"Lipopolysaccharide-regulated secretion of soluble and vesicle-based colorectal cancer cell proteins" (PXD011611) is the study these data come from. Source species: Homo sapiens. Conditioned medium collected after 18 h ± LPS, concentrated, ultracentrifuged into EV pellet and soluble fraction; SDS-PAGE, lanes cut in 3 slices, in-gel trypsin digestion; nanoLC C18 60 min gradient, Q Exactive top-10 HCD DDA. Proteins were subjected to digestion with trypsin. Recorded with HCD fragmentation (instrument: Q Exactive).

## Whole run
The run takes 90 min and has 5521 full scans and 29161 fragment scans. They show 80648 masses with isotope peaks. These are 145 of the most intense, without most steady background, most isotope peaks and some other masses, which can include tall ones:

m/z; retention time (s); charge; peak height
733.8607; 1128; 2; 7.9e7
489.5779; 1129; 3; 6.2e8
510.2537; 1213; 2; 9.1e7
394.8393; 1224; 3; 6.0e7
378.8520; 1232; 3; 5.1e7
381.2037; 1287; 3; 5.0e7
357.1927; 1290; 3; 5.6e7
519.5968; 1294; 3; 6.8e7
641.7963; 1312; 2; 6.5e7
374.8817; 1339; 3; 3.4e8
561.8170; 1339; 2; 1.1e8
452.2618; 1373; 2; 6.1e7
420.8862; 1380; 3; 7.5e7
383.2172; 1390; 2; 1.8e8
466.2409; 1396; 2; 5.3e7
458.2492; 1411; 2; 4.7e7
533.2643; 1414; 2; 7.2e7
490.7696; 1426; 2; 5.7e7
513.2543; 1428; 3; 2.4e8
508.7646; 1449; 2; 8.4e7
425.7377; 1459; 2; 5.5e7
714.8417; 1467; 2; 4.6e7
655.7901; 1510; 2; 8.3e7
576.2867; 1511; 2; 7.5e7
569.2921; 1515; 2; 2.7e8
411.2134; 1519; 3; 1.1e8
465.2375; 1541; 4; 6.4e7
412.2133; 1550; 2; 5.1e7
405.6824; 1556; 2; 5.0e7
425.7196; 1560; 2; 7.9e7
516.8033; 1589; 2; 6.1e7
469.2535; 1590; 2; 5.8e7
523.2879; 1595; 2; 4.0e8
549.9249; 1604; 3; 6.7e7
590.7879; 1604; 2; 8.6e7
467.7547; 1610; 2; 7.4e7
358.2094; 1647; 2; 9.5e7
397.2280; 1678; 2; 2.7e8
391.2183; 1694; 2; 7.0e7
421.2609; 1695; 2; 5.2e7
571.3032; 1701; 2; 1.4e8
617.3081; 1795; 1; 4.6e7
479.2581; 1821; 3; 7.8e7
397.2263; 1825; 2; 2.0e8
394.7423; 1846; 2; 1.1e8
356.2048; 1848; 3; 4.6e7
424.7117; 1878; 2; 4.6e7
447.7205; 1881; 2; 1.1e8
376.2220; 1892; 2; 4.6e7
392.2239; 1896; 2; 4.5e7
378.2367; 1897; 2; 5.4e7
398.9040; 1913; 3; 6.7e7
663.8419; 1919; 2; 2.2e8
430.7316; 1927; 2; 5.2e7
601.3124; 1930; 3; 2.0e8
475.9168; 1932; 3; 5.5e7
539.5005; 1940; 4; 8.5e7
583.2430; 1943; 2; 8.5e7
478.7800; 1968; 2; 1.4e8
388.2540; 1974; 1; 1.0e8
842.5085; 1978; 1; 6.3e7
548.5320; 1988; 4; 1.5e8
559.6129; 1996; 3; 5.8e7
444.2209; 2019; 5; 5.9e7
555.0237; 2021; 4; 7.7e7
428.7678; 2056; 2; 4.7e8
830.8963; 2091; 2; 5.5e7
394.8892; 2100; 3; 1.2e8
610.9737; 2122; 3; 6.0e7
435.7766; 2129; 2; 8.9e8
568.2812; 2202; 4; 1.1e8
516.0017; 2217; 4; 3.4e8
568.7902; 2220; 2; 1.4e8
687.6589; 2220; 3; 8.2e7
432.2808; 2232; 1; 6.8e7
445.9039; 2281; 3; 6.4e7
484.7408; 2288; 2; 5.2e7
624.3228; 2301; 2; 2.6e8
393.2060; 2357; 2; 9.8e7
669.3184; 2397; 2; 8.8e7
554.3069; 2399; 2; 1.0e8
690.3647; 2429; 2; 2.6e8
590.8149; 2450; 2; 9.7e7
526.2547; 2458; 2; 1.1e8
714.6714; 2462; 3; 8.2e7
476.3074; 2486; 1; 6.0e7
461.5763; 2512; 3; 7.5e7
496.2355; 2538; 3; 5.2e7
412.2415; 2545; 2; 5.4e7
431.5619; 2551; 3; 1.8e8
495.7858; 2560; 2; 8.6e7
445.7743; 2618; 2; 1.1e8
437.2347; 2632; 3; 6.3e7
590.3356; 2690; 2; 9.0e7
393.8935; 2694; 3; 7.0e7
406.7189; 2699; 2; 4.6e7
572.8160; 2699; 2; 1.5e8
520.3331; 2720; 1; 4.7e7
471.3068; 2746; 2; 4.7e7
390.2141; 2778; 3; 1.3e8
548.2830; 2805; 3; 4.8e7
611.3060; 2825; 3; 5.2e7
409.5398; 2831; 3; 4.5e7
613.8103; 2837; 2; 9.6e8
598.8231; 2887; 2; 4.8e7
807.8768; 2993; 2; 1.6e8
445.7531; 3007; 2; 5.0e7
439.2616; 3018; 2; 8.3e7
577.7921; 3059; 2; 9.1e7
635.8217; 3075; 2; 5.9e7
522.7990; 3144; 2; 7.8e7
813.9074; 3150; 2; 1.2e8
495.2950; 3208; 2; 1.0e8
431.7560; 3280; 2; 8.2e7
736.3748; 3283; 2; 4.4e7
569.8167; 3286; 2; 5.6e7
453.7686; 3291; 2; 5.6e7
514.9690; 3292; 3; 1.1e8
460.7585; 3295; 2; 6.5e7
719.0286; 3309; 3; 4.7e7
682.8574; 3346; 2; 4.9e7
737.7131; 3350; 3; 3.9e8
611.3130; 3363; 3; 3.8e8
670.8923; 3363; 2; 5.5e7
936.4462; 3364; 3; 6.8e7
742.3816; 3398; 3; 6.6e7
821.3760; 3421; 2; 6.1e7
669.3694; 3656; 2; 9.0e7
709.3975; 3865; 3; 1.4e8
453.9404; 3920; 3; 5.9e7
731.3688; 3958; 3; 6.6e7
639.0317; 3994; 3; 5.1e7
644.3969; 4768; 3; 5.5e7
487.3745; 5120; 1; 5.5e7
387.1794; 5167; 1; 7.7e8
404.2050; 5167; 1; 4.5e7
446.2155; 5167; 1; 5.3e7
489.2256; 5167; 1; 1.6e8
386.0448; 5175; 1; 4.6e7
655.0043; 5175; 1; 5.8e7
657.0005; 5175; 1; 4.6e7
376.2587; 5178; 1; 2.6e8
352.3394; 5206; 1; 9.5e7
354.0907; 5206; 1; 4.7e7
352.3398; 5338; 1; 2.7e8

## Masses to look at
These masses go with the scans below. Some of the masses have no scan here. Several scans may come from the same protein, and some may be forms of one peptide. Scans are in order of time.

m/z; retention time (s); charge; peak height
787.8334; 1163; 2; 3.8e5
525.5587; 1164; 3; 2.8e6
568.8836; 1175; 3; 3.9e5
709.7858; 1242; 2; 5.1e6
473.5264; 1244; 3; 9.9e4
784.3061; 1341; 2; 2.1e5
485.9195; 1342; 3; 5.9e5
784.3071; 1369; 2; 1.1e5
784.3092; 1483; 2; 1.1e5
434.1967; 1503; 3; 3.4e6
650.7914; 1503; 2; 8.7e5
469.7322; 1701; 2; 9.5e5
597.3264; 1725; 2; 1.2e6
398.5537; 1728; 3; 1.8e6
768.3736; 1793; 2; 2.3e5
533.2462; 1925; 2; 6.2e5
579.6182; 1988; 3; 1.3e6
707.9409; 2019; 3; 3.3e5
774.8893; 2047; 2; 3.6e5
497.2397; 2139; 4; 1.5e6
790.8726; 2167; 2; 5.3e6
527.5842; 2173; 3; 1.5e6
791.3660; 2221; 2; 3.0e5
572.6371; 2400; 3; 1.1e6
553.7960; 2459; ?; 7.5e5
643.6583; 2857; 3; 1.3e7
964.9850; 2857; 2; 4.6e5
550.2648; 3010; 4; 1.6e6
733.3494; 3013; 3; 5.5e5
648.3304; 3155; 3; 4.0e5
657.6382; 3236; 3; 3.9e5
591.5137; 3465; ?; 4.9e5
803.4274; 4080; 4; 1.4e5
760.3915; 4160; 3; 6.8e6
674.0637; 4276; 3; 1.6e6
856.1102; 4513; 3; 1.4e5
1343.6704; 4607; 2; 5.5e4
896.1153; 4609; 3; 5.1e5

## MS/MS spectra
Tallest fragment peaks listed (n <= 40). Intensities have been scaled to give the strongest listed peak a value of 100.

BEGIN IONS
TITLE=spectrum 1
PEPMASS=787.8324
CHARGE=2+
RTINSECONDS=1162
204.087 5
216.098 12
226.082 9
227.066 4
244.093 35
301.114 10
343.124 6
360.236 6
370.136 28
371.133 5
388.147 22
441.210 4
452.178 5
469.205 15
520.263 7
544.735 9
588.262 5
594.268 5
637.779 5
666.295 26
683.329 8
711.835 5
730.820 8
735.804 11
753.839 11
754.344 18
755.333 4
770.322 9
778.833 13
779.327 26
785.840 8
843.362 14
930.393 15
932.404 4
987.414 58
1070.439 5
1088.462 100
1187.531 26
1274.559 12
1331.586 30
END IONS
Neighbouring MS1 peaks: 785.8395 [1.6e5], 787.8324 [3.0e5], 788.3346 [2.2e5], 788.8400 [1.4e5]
Interpreted peaks:
y_3 360.236
y_4 520.263
y_5 683.329
y_6 843.362
y_7 930.393
y_8 987.414
y_9 1088.462
y_9²⁺ 544.735
y_10 1187.531
y_10²⁺ 594.268
y_11 1274.559
y_11²⁺ 637.779
y_12 1331.586
y_12²⁺ 666.295
y_13²⁺ 730.820
b_2 244.093
b_3 301.114
b_4 388.147
b_6 588.262
b_2-H2O 226.082
b_2-NH3 227.066
b_4-H2O 370.136
b_5-H2O 469.205
a_2 216.098
prec-H2O²⁺ 778.833
prec-NH3²⁺ 779.327
Leading candidate: NEGSVTGSC(+57.02)YC(+57.02)GKR
Estimated confidence: secure, 99%
From: C-X-C motif chemokine 16 (CXCL16, Q9H2A7)

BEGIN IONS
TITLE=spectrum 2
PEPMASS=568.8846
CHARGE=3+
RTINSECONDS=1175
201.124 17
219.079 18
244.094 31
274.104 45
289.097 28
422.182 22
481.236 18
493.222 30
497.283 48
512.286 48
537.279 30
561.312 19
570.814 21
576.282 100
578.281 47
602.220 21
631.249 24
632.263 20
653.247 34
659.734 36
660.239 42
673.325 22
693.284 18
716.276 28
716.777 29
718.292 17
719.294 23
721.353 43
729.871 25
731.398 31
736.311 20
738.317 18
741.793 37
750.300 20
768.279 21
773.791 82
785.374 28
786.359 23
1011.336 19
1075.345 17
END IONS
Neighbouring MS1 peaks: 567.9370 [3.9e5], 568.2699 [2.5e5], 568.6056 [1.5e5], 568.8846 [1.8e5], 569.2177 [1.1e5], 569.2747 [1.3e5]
Interpreted peaks:
y_3 422.182
y_4 493.222
y_5 653.247
y_6 768.279
y_8 1075.345
y_9²⁺ 602.220
y_10²⁺ 659.734
y_11²⁺ 716.276
y_12²⁺ 773.791
b_3 274.104
y_12-CH4SO²⁺ 741.793
y_10²⁺+i 660.239
y_11²⁺+i 716.777
Leading candidate: SADLDKC(+57.02)M(+15.99)DC(+57.02)ASC(+57.02)R
Estimated confidence: secure, 99%
From: Tumor necrosis factor receptor superfamily member 12A (TNFRSF12A, Q9NP84)

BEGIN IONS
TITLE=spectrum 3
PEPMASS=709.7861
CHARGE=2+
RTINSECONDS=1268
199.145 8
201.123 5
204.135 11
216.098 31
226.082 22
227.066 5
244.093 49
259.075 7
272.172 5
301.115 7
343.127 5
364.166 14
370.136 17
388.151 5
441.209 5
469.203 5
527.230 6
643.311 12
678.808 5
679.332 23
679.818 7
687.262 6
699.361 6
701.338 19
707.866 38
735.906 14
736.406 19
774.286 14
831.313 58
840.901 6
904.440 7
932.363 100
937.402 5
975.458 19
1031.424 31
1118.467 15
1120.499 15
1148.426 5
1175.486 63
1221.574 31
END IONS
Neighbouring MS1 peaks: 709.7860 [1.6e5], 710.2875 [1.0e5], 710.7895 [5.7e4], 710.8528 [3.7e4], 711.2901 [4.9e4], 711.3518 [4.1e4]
Relative to scan 1, this peptide measures about 156.09 Da lighter. The peaks in common include scan 1's b_2, b_3 and b_4. Shifted by that mass: scan 1's y_4 to 364.166 (y_3 here), y_5 to 527.230 (y_4 here), y_6 to 687.262 (y_5 here), y_7 to 774.286 (y_6 here), y_8 to 831.313 (y_7 here).
Interpreted peaks:
y_2 204.135
y_3 364.166
y_4 527.230
y_5 687.262
y_6 774.286
y_7 831.313
y_8 932.363
y_9 1031.424
y_10 1118.467
y_11 1175.486
b_2 244.093
b_3 301.115
b_4 388.151
b_2-H2O 226.082
b_2-NH3 227.066
b_4-H2O 370.136
b_5-H2O 469.203
a_2 216.098
internal VT 201.123
Leading candidate: NEGSVTGSC(+57.02)YC(+57.02)GK
Estimated confidence: secure, 99%
From: C-X-C motif chemokine 16 (CXCL16, Q9H2A7)

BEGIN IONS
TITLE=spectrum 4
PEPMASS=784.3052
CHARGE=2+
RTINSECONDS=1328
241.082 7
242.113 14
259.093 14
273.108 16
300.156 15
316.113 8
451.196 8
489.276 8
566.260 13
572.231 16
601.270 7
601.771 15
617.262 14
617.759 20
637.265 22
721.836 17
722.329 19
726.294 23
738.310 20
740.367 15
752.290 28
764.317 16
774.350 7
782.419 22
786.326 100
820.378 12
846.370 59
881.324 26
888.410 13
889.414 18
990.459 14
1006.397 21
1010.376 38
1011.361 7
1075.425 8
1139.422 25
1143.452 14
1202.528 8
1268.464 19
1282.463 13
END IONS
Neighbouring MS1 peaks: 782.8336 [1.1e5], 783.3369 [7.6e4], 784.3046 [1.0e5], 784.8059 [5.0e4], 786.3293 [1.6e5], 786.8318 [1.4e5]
Interpreted peaks:
y_3 451.196
y_5 637.265
y_6 752.290
y_7 881.324
y_8 1010.376
y_9 1139.422
y_10 1268.464
b_3 300.156
y_9-CH4SO 1075.425
Leading candidate: GVE(+14.02)EEEEDGEM(+15.99)RE
Estimated confidence: probable, 85%
From: Small nuclear ribonucleoprotein F (SNRPF, P62306)

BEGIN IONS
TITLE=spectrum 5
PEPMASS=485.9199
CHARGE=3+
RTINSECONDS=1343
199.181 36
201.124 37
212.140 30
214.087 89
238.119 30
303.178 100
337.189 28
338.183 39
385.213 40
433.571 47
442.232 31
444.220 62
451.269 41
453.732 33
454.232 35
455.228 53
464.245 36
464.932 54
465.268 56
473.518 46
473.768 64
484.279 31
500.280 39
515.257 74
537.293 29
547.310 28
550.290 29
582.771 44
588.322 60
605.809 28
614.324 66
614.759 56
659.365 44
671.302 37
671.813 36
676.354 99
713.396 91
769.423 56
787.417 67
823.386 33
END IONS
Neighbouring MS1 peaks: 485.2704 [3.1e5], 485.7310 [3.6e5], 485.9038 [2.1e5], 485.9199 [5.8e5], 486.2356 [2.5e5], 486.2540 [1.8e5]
Interpreted peaks:
y_2 338.183
y_3 451.269
y_4 588.322
y_5 659.365
y_6 787.417
y_7-NH3²⁺ 464.245
y_9-NH3²⁺ 550.290
y_10-NH3²⁺ 614.324
Leading candidate: NPQTAR(+0.98)QAHLYR
Estimated confidence: uncertain, 40%
From: Pyruvate kinase PKM (PKM, P14618), if the peptide is right

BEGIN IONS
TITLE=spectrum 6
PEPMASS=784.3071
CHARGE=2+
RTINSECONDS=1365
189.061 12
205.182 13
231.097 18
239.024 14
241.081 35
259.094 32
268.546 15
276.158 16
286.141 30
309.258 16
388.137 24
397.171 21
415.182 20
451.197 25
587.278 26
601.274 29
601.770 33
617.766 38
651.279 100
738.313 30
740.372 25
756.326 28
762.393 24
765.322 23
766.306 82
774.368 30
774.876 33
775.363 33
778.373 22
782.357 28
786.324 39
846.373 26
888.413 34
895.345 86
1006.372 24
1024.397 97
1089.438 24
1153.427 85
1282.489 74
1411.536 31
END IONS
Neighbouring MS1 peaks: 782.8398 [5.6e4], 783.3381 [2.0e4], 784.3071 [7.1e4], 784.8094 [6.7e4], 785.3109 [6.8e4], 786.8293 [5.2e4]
Interpreted peaks:
y_3 451.197
y_5 651.279
y_6 766.306
y_7 895.345
y_8 1024.397
y_9 1153.427
y_10 1282.489
y_11 1411.536
b_3 286.141
b_4 415.182
y_5-CH4SO 587.278
y_8-H2O 1006.372
y_9-CH4SO 1089.438
b_4-H2O 397.171
internal EE-CO 231.097
internal EE-H2O 241.081
internal EE 259.094
internal EEE 388.137
Leading candidate: GVEEEEEDGE(+14.02)M(+15.99)RE
Estimated confidence: favoured, 80%
Alternatives: GVEEEEEDGEM(+15.99)RE(+14.02) (outside chance, 5%)
Localization is not certain.
From: Small nuclear ribonucleoprotein F (SNRPF, P62306)

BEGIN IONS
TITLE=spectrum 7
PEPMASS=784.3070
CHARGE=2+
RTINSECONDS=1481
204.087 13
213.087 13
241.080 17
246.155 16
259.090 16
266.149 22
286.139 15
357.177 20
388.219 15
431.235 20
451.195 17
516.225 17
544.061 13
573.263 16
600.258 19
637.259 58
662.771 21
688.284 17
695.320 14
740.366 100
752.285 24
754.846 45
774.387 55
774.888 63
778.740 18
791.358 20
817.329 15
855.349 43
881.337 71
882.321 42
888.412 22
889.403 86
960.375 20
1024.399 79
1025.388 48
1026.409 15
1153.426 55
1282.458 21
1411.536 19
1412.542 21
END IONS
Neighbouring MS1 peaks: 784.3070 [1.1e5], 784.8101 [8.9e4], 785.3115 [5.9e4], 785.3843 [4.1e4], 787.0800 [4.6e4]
Same precursor as scan 4, but 3 min later. A modification may sit on another residue here, which would move the fragments between the two sites. The peaks in common include that scan's y_3, y_5 and y_6.
Interpreted peaks:
y_3 451.195
y_5 637.259
y_6 752.285
y_9 1153.426
y_10 1282.458
b_3 286.139
y_5-CH4SO 573.263
y_6-CH4SO 688.284
y_7-CH4SO 817.329
Leading candidate: GVEEEE(+14.02)EDGEM(+15.99)RE
Estimated confidence: probable, 85%
From: Small nuclear ribonucleoprotein F (SNRPF, P62306)

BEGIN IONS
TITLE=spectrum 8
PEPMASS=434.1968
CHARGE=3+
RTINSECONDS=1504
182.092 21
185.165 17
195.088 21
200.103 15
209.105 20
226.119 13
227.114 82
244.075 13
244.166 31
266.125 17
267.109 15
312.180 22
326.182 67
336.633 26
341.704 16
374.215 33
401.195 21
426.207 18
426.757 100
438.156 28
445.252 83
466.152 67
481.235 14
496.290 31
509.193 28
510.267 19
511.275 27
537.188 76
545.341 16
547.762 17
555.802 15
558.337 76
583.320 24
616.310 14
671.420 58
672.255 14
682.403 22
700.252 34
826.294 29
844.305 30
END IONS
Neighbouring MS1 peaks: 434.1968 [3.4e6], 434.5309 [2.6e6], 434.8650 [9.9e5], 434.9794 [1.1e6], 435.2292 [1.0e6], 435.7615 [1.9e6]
Interpreted peaks:
y_2 227.114
y_3 326.182
y_5 496.290
y_6 583.320
y_2-H2O 209.105
b_4-H2O 466.152
b_5-H2O 537.188
b_6-H2O 700.252
b_8-H2O 844.305
internal GHA 266.125
Leading candidate: EC(+57.02)GHAYSGIVAH
Estimated confidence: probable, 90%
From: C-X-C motif chemokine 16 (CXCL16, Q9H2A7)

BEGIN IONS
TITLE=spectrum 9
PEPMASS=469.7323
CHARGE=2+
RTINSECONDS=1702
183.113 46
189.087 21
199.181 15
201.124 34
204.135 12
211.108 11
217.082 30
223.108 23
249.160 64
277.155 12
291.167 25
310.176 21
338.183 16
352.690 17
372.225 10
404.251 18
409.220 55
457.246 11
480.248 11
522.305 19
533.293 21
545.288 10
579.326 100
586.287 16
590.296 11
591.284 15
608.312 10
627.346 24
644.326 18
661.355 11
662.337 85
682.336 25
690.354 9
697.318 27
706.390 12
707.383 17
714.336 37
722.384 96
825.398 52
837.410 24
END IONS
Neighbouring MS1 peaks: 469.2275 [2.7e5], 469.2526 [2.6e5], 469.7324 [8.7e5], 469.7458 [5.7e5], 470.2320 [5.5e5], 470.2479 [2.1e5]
Interpreted peaks:
y_2 338.183
y_3 409.220
y_4 522.305
y_5 579.326
y_6 722.384
y_7 837.410
b_2 217.082
y_6-H2O²⁺ 352.690
a_2 189.087
Leading candidate: TDE(+14.02)GIAYR
Estimated confidence: probable, 90%
From: Peroxiredoxin-2 (PRDX2, P32119)

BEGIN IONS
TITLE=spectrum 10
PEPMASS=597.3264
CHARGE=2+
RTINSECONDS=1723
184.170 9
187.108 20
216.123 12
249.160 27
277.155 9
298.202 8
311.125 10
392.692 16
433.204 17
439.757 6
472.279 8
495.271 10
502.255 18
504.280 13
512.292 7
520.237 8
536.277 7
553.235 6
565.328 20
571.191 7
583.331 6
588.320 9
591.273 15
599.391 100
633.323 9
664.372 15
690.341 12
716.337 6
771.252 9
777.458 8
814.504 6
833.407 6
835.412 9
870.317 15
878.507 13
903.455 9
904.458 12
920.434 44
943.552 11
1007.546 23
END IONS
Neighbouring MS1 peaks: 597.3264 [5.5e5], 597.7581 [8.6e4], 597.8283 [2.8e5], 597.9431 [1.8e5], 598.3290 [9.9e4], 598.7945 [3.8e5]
Interpreted peaks:
y_4 536.277
y_5 664.372
y_6 777.458
y_7 878.507
y_7²⁺ 439.757
y_8 1007.546
y_8²⁺ 504.280
b_2 187.108
y_4-CH4SO 472.279
y_7-CH4SO 814.504
y_8-CH4SO 943.552
y_8-H2O²⁺ 495.271
prec-CH4SO²⁺ 565.328
prec-H2O²⁺ 588.320
Leading candidate: SVETLKEM(+15.99)IK
Estimated confidence: secure, 99%
From: Pyruvate kinase PKM (PKM, P14618)

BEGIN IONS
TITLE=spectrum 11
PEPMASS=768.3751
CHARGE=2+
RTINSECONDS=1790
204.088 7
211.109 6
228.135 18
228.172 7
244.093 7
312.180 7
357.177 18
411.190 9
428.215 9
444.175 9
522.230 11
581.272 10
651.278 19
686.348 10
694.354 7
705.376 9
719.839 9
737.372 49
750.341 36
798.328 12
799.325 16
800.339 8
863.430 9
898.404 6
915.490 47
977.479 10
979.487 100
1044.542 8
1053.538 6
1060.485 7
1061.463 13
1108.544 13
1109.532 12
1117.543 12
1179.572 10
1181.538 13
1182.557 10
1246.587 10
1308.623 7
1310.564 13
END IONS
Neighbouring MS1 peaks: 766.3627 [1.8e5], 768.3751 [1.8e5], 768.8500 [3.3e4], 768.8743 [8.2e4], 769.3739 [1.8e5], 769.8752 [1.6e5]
Interpreted peaks:
y_5 581.272
y_6 694.354
y_9 979.487
y_10 1108.544
y_11 1179.572
y_12 1308.623
b_2 228.135
b_3 357.177
b_4 428.215
y_9-CH4SO 915.490
b_2-NH3 211.109
b_4-NH3 411.190
b_11-H2O 1109.532
internal NEAQ(+0.98) 444.175
Leading candidate: LNEAQ(+0.98)PSTIATSM(+15.99)R
Estimated confidence: probable, 90%
From: Eukaryotic translation initiation factor 6 (EIF6, P56537)

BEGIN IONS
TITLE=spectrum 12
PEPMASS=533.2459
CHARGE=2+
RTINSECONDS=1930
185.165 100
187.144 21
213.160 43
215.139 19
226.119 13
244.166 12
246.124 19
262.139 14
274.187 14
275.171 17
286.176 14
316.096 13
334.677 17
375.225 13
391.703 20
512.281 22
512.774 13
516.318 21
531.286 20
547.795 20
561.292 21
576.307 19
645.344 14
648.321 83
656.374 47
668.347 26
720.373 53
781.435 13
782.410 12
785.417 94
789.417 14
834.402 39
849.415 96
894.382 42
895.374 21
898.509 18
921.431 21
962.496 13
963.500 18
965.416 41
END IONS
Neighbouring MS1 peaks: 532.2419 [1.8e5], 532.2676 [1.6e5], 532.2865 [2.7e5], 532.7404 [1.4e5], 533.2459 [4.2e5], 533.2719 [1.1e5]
Interpreted peaks:
y_2 262.139
y_3 375.225
y_5 561.292
y_6 648.321
y_7 834.402
y_8 921.431
Leading candidate: GSSWSADLDK
Estimated confidence: secure, 99%
From: Tumor necrosis factor receptor superfamily member 12A (TNFRSF12A, Q9NP84)

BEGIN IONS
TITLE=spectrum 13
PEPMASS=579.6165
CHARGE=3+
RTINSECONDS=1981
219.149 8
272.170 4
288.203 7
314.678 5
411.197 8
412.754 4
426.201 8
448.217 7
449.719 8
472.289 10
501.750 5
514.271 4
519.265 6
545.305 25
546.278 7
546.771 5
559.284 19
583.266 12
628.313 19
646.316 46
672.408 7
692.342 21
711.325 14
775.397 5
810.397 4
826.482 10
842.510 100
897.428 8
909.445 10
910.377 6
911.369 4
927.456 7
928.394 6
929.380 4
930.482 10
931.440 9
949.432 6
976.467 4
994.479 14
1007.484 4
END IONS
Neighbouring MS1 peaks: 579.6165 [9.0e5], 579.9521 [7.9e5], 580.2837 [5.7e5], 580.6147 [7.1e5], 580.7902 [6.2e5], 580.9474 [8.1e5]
Interpreted peaks:
y_4 583.266
y_5 711.325
y_6 810.397
y_7 897.428
y_8 994.479
b_5 559.284
b_6 646.316
b_9 927.456
y_4-CH4SO 519.265
y_8-CH4SO 930.482
y_8-H2O 976.467
b_9-H2O 909.445
Leading candidate: RISSDSPPSVQFM(+15.99)NR
Estimated confidence: secure, 99%
From: C-X-C motif chemokine 16 (CXCL16, Q9H2A7)

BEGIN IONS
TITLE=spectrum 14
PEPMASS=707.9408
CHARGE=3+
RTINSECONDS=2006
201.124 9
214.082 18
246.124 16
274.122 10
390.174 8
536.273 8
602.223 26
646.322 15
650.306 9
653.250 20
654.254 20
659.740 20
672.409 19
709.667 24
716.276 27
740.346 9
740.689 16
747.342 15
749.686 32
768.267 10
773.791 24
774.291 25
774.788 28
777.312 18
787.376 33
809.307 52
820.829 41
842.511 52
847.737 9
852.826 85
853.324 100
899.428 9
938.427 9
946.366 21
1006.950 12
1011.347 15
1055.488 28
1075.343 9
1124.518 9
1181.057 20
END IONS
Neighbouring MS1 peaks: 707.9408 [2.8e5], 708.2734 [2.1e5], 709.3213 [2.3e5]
Against scan 2, this peptide measures about 417.17 Da heavier. Recurring here: scan 2's y_5, y_8, y_9²⁺, y_10²⁺, y_11²⁺ and y_12²⁺.
Interpreted peaks:
y_5 653.250
y_8 1075.343
y_9²⁺ 602.223
y_10²⁺ 659.740
y_11²⁺ 716.276
y_12²⁺ 773.791
y_13²⁺ 809.307
y_14²⁺ 852.826
y_8-CH4SO 1011.347
y_13-CH4SO²⁺ 777.312
y_14-CH4SO²⁺ 820.829
b_3-H2O 214.082
y_12²⁺+i 774.291
y_12²⁺+2i 774.788
y_14²⁺+i 853.324
Leading candidate: GSSWSADLDKC(+57.02)M(+15.99)DC(+57.02)ASC(+57.02)R
Estimated confidence: secure, 99%
From: Tumor necrosis factor receptor superfamily member 12A (TNFRSF12A, Q9NP84)

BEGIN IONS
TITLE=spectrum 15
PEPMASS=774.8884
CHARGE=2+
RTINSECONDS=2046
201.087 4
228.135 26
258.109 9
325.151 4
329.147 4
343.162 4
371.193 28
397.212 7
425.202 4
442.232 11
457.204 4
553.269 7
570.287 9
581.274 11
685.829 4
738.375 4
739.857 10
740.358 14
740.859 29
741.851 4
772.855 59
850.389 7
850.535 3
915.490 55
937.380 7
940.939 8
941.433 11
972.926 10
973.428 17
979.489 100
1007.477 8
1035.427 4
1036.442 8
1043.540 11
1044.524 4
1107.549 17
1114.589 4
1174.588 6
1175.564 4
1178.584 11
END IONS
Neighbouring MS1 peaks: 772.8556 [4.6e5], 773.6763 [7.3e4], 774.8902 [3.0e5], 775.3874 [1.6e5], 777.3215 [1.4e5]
Interpreted peaks:
y_5 581.274
y_9 979.489
y_10 1107.549
y_11 1178.584
b_2 228.135
b_3 371.193
b_4 442.232
b_5 570.287
y_9-CH4SO 915.490
y_11-CH4SO 1114.589
b_4-NH3 425.202
internal NE(+14.02) 258.109
internal E(+14.02)AQ-H2O 325.151
internal NE(+14.02)A 329.147
internal E(+14.02)AQ 343.162
internal NE(+14.02)AQ 457.204
Leading candidate: LNE(+14.02)AQPSTIATSM(+15.99)R
Estimated confidence: uncertain, 40%
From: Eukaryotic translation initiation factor 6 (EIF6, P56537), if the peptide is right

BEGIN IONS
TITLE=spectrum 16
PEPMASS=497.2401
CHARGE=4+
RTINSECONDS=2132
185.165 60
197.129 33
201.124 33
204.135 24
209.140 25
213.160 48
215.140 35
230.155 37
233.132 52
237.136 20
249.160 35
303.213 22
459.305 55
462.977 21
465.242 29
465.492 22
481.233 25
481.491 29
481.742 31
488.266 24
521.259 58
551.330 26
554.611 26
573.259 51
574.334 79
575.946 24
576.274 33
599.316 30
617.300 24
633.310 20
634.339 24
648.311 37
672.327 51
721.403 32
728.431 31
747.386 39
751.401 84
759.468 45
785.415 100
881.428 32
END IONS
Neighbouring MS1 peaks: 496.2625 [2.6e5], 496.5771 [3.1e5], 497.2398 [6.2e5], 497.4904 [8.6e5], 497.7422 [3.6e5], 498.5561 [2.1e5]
Interpreted peaks:
y_2 303.213
y_4 459.305
y_4²⁺ 230.155
y_5 574.334
y_6 721.403
y_7 881.428
y_15³⁺ 575.946
b_2-CH4SO 197.129
a_2 233.132
Leading candidate: M(+15.99)LGNGRLEAM(+15.99)C(+57.02)FDGVKR
Estimated confidence: probable, 90%
From: Eukaryotic translation initiation factor 1A, X-chromosomal (EIF1AX, P47813)

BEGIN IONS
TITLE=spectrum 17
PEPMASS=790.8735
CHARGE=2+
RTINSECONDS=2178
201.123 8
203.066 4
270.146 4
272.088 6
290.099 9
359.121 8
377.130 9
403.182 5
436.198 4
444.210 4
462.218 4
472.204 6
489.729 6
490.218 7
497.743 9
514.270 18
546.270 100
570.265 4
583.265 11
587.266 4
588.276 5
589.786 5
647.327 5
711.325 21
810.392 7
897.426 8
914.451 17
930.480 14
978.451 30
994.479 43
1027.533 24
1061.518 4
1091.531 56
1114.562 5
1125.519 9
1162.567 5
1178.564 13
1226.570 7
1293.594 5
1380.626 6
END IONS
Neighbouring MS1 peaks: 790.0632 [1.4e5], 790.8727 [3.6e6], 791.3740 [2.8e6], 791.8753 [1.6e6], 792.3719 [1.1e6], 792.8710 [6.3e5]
Relative to scan 13, this peptide measures about 156.10 Da lighter. The peaks in common include that scan's y_4, y_5, y_6, y_7 and y_8. Shifted by that mass: scan 13's b_5 to 403.182 (b_4 here), b_6 to 490.218 (b_5 here).
Interpreted peaks:
y_3 436.198
y_4 583.265
y_5 711.325
y_6 810.392
y_7 897.426
y_8 994.479
y_8²⁺ 497.743
y_9 1091.531
y_9²⁺ 546.270
y_10 1178.564
y_10²⁺ 589.786
y_11 1293.594
y_12 1380.626
b_2 201.123
b_4 403.182
b_5 490.218
b_6 587.266
y_5-CH4SO 647.327
y_8-CH4SO 930.480
y_9-CH4SO 1027.533
y_9-CH4SO²⁺ 514.270
y_10-CH4SO 1114.562
b_3-H2O 270.146
b_5-H2O 472.204
a_5 462.218
internal SD 203.066
internal SSD-H2O 272.088
internal SSD 290.099
internal SSDS 377.130
Leading candidate: ISSDSPPSVQFM(+15.99)NR
Estimated confidence: secure, 99%
From: C-X-C motif chemokine 16 (CXCL16, Q9H2A7)

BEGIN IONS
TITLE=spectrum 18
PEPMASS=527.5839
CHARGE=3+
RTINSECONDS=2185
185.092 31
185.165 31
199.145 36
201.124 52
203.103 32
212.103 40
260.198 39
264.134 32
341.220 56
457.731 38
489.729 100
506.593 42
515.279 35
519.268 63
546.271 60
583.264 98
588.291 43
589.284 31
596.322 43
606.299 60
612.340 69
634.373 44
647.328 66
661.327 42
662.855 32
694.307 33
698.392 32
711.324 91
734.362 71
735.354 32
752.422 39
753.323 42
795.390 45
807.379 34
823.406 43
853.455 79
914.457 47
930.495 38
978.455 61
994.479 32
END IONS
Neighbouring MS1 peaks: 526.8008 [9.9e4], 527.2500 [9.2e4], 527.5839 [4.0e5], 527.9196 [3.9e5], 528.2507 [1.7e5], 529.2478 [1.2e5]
The same neutral mass as scan 17, in a different charge state and at about the same time. Shared peaks include scan 17's b_2, y_4, y_5, y_8 and y_9²⁺.
Interpreted peaks:
y_4 583.264
y_5 711.324
y_8 994.479
y_9²⁺ 546.271
b_2 201.124
y_4-CH4SO 519.268
y_5-CH4SO 647.328
Leading candidate: ISSDSPPSVQFM(+15.99)NR
Estimated confidence: probable, 90%
From: C-X-C motif chemokine 16 (CXCL16, Q9H2A7)

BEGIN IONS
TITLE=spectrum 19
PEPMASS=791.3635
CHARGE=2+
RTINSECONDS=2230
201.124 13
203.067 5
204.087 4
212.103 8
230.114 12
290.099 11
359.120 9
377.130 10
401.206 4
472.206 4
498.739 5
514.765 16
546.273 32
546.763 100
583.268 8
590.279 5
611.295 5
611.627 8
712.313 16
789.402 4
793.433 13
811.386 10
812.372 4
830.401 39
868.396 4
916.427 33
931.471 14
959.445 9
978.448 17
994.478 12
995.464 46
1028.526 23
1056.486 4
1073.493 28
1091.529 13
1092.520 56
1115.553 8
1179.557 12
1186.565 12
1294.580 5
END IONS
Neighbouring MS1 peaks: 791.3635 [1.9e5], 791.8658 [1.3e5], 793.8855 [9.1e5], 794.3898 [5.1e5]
Compared with scan 17, this peptide measures about 0.98 Da heavier. Recurring here: scan 17's b_2 and y_4. Moved by the same mass, divided by the ion's charge: scan 17's y_5 to 712.313, y_6 to 811.386, y_8 to 995.464, y_9 to 1092.520, y_9²⁺ to 546.763.
Interpreted peaks:
y_4 583.268
y_5 712.313
y_6 811.386
y_8 995.464
y_9 1092.520
y_9²⁺ 546.763
y_10 1179.557
y_10²⁺ 590.279
y_11 1294.580
b_2 201.124
y_8-CH4SO 931.471
y_8-NH3 978.448
y_9-CH4SO 1028.526
y_9-CH4SO²⁺ 514.765
y_10-CH4SO 1115.553
b_5-H2O 472.206
internal SD 203.067
internal SSD 290.099
internal SSDS 377.130
Leading candidate: ISSDSPPSVQ(+0.98)FM(+15.99)NR
Estimated confidence: secure, 98%
From: C-X-C motif chemokine 16 (CXCL16, Q9H2A7)

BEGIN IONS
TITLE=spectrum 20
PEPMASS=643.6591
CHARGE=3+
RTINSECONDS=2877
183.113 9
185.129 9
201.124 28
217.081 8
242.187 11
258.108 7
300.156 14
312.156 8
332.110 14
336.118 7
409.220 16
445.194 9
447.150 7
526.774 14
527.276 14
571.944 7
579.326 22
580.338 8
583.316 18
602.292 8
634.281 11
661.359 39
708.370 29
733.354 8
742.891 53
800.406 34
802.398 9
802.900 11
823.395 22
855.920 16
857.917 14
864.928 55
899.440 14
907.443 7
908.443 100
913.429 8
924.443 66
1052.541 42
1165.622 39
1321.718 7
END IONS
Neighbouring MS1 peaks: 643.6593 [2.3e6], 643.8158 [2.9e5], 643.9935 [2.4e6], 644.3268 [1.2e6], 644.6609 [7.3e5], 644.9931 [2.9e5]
Interpreted peaks:
y_3 409.220
y_5 579.326
y_6 708.370
y_7 823.395
y_8 924.443
y_9 1052.541
y_9²⁺ 526.774
y_10 1165.622
y_10²⁺ 583.316
y_12 1321.718
y_12²⁺ 661.359
y_13²⁺ 742.891
y_14²⁺ 800.406
y_15²⁺ 864.928
y_16²⁺ 908.443
b_2 201.124
b_4 445.194
y_15-H2O²⁺ 855.920
y_16-H2O²⁺ 899.440
b_2-H2O 183.113
b_3-H2O 312.156
internal IA 185.129
internal SE 217.081
internal LK 242.187
internal EGI 300.156
internal SED 332.110
internal DYG 336.118
y_9²⁺+i 527.276
Leading candidate: LSEDYGVLKTDEGIAYR
Estimated confidence: secure, 99%
From: Peroxiredoxin-2 (PRDX2, P32119)

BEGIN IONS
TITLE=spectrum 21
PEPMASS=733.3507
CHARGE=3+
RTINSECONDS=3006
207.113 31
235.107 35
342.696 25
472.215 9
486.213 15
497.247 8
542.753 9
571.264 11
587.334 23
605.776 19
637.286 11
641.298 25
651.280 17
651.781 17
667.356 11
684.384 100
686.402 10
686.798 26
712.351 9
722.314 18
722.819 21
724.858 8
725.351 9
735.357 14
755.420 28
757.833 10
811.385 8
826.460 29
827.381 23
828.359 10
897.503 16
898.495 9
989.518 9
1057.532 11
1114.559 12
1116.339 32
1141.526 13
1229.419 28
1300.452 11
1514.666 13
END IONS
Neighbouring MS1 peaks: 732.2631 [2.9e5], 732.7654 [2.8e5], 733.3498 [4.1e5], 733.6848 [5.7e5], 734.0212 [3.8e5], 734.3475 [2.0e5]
Interpreted peaks:
y_5 587.334
y_6 684.384
y_6²⁺ 342.696
y_7 755.420
y_8 826.460
y_9 897.503
y_10 1057.532
y_11 1114.559
b_7 811.385
b_8²⁺ 486.213
b_9²⁺ 542.753
b_10 1141.526
b_10²⁺ 571.264
b_11²⁺ 651.280
b_12²⁺ 686.798
b_13²⁺ 722.314
b_14 1514.666
b_14²⁺ 757.833
y_6-NH3 667.356
b_11²⁺+i 651.781
b_13²⁺+i 722.819
Leading candidate: ARPHSDFC(+57.02)LGC(+57.02)AAAPPAPFR
Estimated confidence: probable, 90%
From: Tumor necrosis factor receptor superfamily member 12A (TNFRSF12A, Q9NP84)

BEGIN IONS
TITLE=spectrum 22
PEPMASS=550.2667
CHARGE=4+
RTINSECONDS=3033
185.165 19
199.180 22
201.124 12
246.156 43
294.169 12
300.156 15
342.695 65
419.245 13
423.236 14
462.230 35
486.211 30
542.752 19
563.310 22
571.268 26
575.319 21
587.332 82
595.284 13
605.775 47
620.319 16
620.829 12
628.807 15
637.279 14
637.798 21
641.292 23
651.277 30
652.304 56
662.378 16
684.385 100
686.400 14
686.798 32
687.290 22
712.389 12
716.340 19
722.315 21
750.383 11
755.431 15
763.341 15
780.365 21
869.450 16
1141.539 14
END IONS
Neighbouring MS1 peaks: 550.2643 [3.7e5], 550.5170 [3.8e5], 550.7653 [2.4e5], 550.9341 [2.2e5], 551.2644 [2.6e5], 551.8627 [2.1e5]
Same neutral mass as scan 21, at another charge and at about the same time. Recurring here: scan 21's b_10²⁺, b_11²⁺, b_12²⁺, b_13²⁺, y_5, y_6, y_6²⁺ and y_7.
Interpreted peaks:
y_3 419.245
y_5 587.332
y_5²⁺ 294.169
y_6 684.385
y_6²⁺ 342.695
y_7 755.431
b_8²⁺ 486.211
b_9²⁺ 542.752
b_10 1141.539
b_10²⁺ 571.268
b_11²⁺ 651.277
b_12²⁺ 686.798
b_13²⁺ 722.315
Leading candidate: ARPHSDFC(+57.02)LGC(+57.02)AAAPPAPFR
Estimated confidence: probable, 90%
From: Tumor necrosis factor receptor superfamily member 12A (TNFRSF12A, Q9NP84)

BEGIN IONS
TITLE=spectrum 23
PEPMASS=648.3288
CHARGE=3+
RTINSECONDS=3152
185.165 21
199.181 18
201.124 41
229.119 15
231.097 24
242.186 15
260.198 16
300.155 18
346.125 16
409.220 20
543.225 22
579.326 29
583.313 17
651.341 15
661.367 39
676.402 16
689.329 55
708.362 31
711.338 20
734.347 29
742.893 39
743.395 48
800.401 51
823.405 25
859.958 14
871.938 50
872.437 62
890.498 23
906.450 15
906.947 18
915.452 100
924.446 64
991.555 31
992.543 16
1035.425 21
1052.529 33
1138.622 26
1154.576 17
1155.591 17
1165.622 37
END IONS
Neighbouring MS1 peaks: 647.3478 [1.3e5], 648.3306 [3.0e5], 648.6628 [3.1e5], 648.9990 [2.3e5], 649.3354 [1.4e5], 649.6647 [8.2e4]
Against scan 20, the neutral mass is about 14.01 Da heavier. The peaks in common include that scan's y_7, y_8, y_9, y_10, y_10²⁺, y_12²⁺, y_13²⁺ and y_14²⁺. Moved by the same mass, divided by the ion's charge: scan 20's y_15²⁺ to 871.938, y_16²⁺ to 915.452.
Interpreted peaks:
y_3 409.220
y_5 579.326
y_6 708.362
y_7 823.405
y_8 924.446
y_9 1052.529
y_10 1165.622
y_10²⁺ 583.313
y_12²⁺ 661.367
y_13²⁺ 742.893
y_14²⁺ 800.401
y_15²⁺ 871.938
y_16²⁺ 915.452
b_2 201.124
b_13²⁺ 711.338
y_8-H2O 906.450
y_16-NH3²⁺ 906.947
internal SE(+14.02) 231.097
internal LK 242.186
internal EGI 300.155
internal SE(+14.02)D 346.125
y_13²⁺+i 743.395
y_15²⁺+i 872.437
Leading candidate: LSE(+14.02)DYGVLKTDEGIAYR
Estimated confidence: probable, 90%
From: Peroxiredoxin-2 (PRDX2, P32119)

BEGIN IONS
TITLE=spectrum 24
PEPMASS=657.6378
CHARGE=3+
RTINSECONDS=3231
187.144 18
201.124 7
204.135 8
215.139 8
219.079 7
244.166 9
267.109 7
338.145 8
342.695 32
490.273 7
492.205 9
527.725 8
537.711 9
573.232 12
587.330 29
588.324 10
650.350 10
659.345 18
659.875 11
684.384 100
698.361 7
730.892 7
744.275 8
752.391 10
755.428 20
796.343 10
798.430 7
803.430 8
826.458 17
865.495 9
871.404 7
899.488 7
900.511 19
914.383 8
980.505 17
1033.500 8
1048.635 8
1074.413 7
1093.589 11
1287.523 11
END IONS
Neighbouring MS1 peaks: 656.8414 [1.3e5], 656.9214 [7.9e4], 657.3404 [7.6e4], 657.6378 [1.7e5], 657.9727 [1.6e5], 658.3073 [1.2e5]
Compared with scan 21, the neutral mass is about 227.14 Da lighter. The peaks in common include scan 21's y_5, y_6, y_6²⁺, y_7 and y_8. Shifted by that mass, divided by the ion's charge: scan 21's b_10 to 914.383 (b_8 here), b_11²⁺ to 537.711 (b_9²⁺ here), b_12²⁺ to 573.232 (b_10²⁺ here), b_14 to 1287.523 (b_12 here).
Interpreted peaks:
y_4 490.273
y_5 587.330
y_6 684.384
y_6²⁺ 342.695
y_7 755.428
y_8 826.458
b_6 744.275
b_8 914.383
b_9 1074.413
b_9²⁺ 537.711
b_10²⁺ 573.232
b_12 1287.523
Leading candidate: PHSDFC(+57.02)LGC(+57.02)AAAPPAPFR
Estimated confidence: probable, 90%
From: Tumor necrosis factor receptor superfamily member 12A (TNFRSF12A, Q9NP84)

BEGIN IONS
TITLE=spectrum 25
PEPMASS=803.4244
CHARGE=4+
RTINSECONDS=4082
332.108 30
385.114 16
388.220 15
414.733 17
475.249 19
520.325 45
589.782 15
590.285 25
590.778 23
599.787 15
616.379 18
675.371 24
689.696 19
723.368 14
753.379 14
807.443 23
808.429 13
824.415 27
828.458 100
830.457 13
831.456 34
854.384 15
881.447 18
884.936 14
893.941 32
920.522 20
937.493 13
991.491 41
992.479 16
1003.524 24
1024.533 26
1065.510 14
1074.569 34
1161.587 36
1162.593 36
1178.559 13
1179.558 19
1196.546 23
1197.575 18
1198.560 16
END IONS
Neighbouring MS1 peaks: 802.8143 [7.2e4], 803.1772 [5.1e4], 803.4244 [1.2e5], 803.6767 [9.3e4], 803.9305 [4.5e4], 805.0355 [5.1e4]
Interpreted peaks:
y_5 616.379
y_7 828.458
y_7²⁺ 414.733
b_5 520.325
b_11 1162.593
b_18³⁺ 689.696
y_14-H2O²⁺ 830.457
Leading candidate: HGLLVPNNTTDQELQHIRN(+0.98)SLPDTVQIR via the M+1 peak
Estimated confidence: outside chance, 30%
Alternatives: HGLLVPNNTTDQELQHIRNSLPDTVQIR via the M+2 peak (outside chance, 10%); HGLLVPNNTTDQELQ(+0.98)HIRNSLPDTVQIR via the M+1 peak (outside chance, 5%); HGLLVPNNTTDQ(+0.98)ELQHIRNSLPDTVQIR via the M+1 peak (outside chance, 5%)
Either deamidation, or the instrument picked a heavier isotope.
From: Eukaryotic translation initiation factor 6 (EIF6, P56537), if the peptide is right

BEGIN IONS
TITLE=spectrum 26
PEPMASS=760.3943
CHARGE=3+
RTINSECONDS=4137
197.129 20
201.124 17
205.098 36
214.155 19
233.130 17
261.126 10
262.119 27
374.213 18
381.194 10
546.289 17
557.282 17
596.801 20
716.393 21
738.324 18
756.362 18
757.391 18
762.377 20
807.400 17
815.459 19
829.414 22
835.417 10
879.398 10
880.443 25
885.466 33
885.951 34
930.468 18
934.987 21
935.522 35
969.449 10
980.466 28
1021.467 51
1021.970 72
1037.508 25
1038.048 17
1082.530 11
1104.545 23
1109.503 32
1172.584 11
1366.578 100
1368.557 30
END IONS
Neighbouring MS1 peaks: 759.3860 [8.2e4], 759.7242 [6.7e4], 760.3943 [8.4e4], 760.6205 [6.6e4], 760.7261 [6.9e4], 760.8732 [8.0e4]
Interpreted peaks: nothing assigned
Leading candidate: none found

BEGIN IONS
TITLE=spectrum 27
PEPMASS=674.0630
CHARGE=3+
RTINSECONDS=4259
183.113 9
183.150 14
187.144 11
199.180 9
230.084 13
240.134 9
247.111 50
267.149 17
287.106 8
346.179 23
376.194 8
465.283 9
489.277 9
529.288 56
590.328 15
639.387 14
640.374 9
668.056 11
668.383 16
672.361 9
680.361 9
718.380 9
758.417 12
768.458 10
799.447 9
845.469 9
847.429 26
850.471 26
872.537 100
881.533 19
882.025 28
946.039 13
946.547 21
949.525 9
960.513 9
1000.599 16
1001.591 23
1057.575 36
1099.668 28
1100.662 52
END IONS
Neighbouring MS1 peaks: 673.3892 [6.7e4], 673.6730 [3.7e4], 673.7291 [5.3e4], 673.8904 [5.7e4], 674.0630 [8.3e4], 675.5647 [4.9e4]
Interpreted peaks:
y_17²⁺ 881.533
y_18²⁺ 946.039
b_2-H2O 240.134
prec-NH3³⁺ 668.056
y_18²⁺+i 946.547
Leading candidate: KEGGLGPLNIPLLADVTRR via the M+1 peak
Estimated confidence: uncertain, 45%
From: Peroxiredoxin-2 (PRDX2, P32119), if the peptide is right

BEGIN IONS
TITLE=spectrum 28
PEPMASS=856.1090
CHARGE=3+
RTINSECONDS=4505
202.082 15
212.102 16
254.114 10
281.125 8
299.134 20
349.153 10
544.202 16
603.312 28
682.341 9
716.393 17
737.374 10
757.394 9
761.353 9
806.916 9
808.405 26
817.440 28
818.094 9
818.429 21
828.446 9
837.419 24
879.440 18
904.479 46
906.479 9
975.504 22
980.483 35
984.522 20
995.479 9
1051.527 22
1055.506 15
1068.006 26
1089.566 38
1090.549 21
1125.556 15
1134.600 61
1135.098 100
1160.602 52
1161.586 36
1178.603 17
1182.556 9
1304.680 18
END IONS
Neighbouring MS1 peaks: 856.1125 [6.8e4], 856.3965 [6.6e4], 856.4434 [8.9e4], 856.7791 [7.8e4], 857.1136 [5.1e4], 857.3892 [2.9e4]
Interpreted peaks:
y_5 603.312
y_6 716.393
y_7 817.440
y_8 904.479
y_9 975.504
y_10 1089.566
y_11 1160.602
y_22²⁺ 1134.600
y_24³⁺ 818.094
b_3 212.102
b_4 299.134
b_11 980.483
b_4-H2O 281.125
b_12-H2O 1090.549
y_24³⁺+i 818.429
y_22²⁺+i 1135.098
Leading candidate: GGPSPGDVEAIKNAIANASTLAEVER
Estimated confidence: probable, 90%
From: U2 small nuclear ribonucleoprotein A' (SNRPA1, P09661)

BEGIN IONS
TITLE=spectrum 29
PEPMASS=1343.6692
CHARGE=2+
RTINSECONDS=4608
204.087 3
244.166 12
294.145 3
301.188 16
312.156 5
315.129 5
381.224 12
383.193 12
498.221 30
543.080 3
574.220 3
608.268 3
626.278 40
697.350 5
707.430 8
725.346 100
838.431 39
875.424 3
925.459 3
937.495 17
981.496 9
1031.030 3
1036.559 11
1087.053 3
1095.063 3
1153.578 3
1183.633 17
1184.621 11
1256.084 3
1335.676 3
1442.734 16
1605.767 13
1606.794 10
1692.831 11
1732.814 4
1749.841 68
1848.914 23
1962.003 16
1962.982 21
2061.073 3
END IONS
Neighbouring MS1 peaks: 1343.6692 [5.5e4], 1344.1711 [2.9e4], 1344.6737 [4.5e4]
Interpreted peaks:
y_2 244.166
y_3 381.224
y_7 707.430
y_10 1036.559
y_11 1183.633
y_13 1442.734
y_14 1605.767
y_15 1692.831
y_16 1749.841
y_16²⁺ 875.424
y_17 1848.914
y_18 1962.003
y_18²⁺ 981.496
y_19 2061.073
y_19²⁺ 1031.030
y_20²⁺ 1095.063
b_3 312.156
b_4 383.193
b_5 498.221
b_6 626.278
b_7 725.346
b_8 838.431
b_9 937.495
y_16-NH3 1732.814
b_3-H2O 294.145
b_6-H2O 608.268
a_7 697.350
internal ADQ 315.129
Leading candidate: (-17.03)-QTVADQVLVGSYC(+57.02)VFSNQGGLVHPK
Estimated confidence: secure, 99%
From: Eukaryotic translation initiation factor 6 (EIF6, P56537)

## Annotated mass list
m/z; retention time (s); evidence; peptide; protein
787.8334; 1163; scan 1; NEGSVTGSC(+57.02)YC(+57.02)GKR; CXCL16
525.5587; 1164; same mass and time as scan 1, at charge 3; NEGSVTGSC(+57.02)YC(+57.02)GKR; CXCL16
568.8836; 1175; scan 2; SADLDKC(+57.02)M(+15.99)DC(+57.02)ASC(+57.02)R; TNFRSF12A
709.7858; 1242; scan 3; NEGSVTGSC(+57.02)YC(+57.02)GK; CXCL16
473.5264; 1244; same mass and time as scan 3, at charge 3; NEGSVTGSC(+57.02)YC(+57.02)GK; CXCL16
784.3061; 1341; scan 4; GVE(+14.02)EEEEDGEM(+15.99)RE; SNRPF
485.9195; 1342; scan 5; NPQTAR(+0.98)QAHLYR (only a guess); PKM, if the peptide is right
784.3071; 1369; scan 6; GVEEEEEDGE(+14.02)M(+15.99)RE (site uncertain); SNRPF
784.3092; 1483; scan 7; GVEEEE(+14.02)EDGEM(+15.99)RE; SNRPF
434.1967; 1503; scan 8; EC(+57.02)GHAYSGIVAH; CXCL16
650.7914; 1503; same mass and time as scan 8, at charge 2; EC(+57.02)GHAYSGIVAH; CXCL16
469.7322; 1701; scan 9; TDE(+14.02)GIAYR; PRDX2
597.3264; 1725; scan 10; SVETLKEM(+15.99)IK; PKM
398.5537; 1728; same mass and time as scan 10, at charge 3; SVETLKEM(+15.99)IK; PKM
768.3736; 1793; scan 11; LNEAQ(+0.98)PSTIATSM(+15.99)R; EIF6
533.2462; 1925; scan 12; GSSWSADLDK; TNFRSF12A
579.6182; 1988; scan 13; RISSDSPPSVQFM(+15.99)NR; CXCL16
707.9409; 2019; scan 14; GSSWSADLDKC(+57.02)M(+15.99)DC(+57.02)ASC(+57.02)R; TNFRSF12A
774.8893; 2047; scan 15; LNE(+14.02)AQPSTIATSM(+15.99)R (only a guess); EIF6, if the peptide is right
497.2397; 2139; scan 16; M(+15.99)LGNGRLEAM(+15.99)C(+57.02)FDGVKR; EIF1AX
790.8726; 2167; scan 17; ISSDSPPSVQFM(+15.99)NR; CXCL16
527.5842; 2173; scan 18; ISSDSPPSVQFM(+15.99)NR; CXCL16
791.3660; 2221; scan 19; ISSDSPPSVQ(+0.98)FM(+15.99)NR; CXCL16
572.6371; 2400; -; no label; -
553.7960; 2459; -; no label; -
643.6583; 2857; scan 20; LSEDYGVLKTDEGIAYR; PRDX2
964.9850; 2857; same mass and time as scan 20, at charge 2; LSEDYGVLKTDEGIAYR; PRDX2
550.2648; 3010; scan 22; ARPHSDFC(+57.02)LGC(+57.02)AAAPPAPFR; TNFRSF12A
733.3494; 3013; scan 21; ARPHSDFC(+57.02)LGC(+57.02)AAAPPAPFR; TNFRSF12A
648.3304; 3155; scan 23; LSE(+14.02)DYGVLKTDEGIAYR; PRDX2
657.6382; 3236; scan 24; PHSDFC(+57.02)LGC(+57.02)AAAPPAPFR; TNFRSF12A
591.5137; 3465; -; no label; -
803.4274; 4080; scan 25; HGLLVPNNTTDQELQHIRN(+0.98)SLPDTVQIR via the M+1 peak (only a guess); EIF6, if the peptide is right
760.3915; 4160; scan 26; no label; -
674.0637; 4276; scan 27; KEGGLGPLNIPLLADVTRR via the M+1 peak (only a guess); PRDX2, if the peptide is right
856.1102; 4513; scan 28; GGPSPGDVEAIKNAIANASTLAEVER; SNRPA1
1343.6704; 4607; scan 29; (-17.03)-QTVADQVLVGSYC(+57.02)VFSNQGGLVHPK; EIF6
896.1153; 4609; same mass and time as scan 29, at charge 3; (-17.03)-QTVADQVLVGSYC(+57.02)VFSNQGGLVHPK; EIF6

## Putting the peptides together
- Scans 1, 3, 8, 13, 17, 18 and 19: 5 peptides of C-X-C motif chemokine 16 (CXCL16, Q9H2A7). These scans cover residues 30-57 and 101-112 of its 254 residues.
- Scans 2, 12, 14, 21, 22 and 24: 5 peptides of Tumor necrosis factor receptor superfamily member 12A (TNFRSF12A, Q9NP84). These scans cover residues 39-76 of its 129 residues.
- Scans 9, 20 and 23: 2 peptides of Peroxiredoxin-2 (PRDX2, P32119). These scans cover residues 111-127 of its 198 residues. Scan 27 may belong here too.
- Scans 11 and 29: 2 peptides of Eukaryotic translation initiation factor 6 (EIF6, P56537). These scans cover residues 140-164 and 224-237 of its 245 residues. Scans 15 and 25 may belong here too.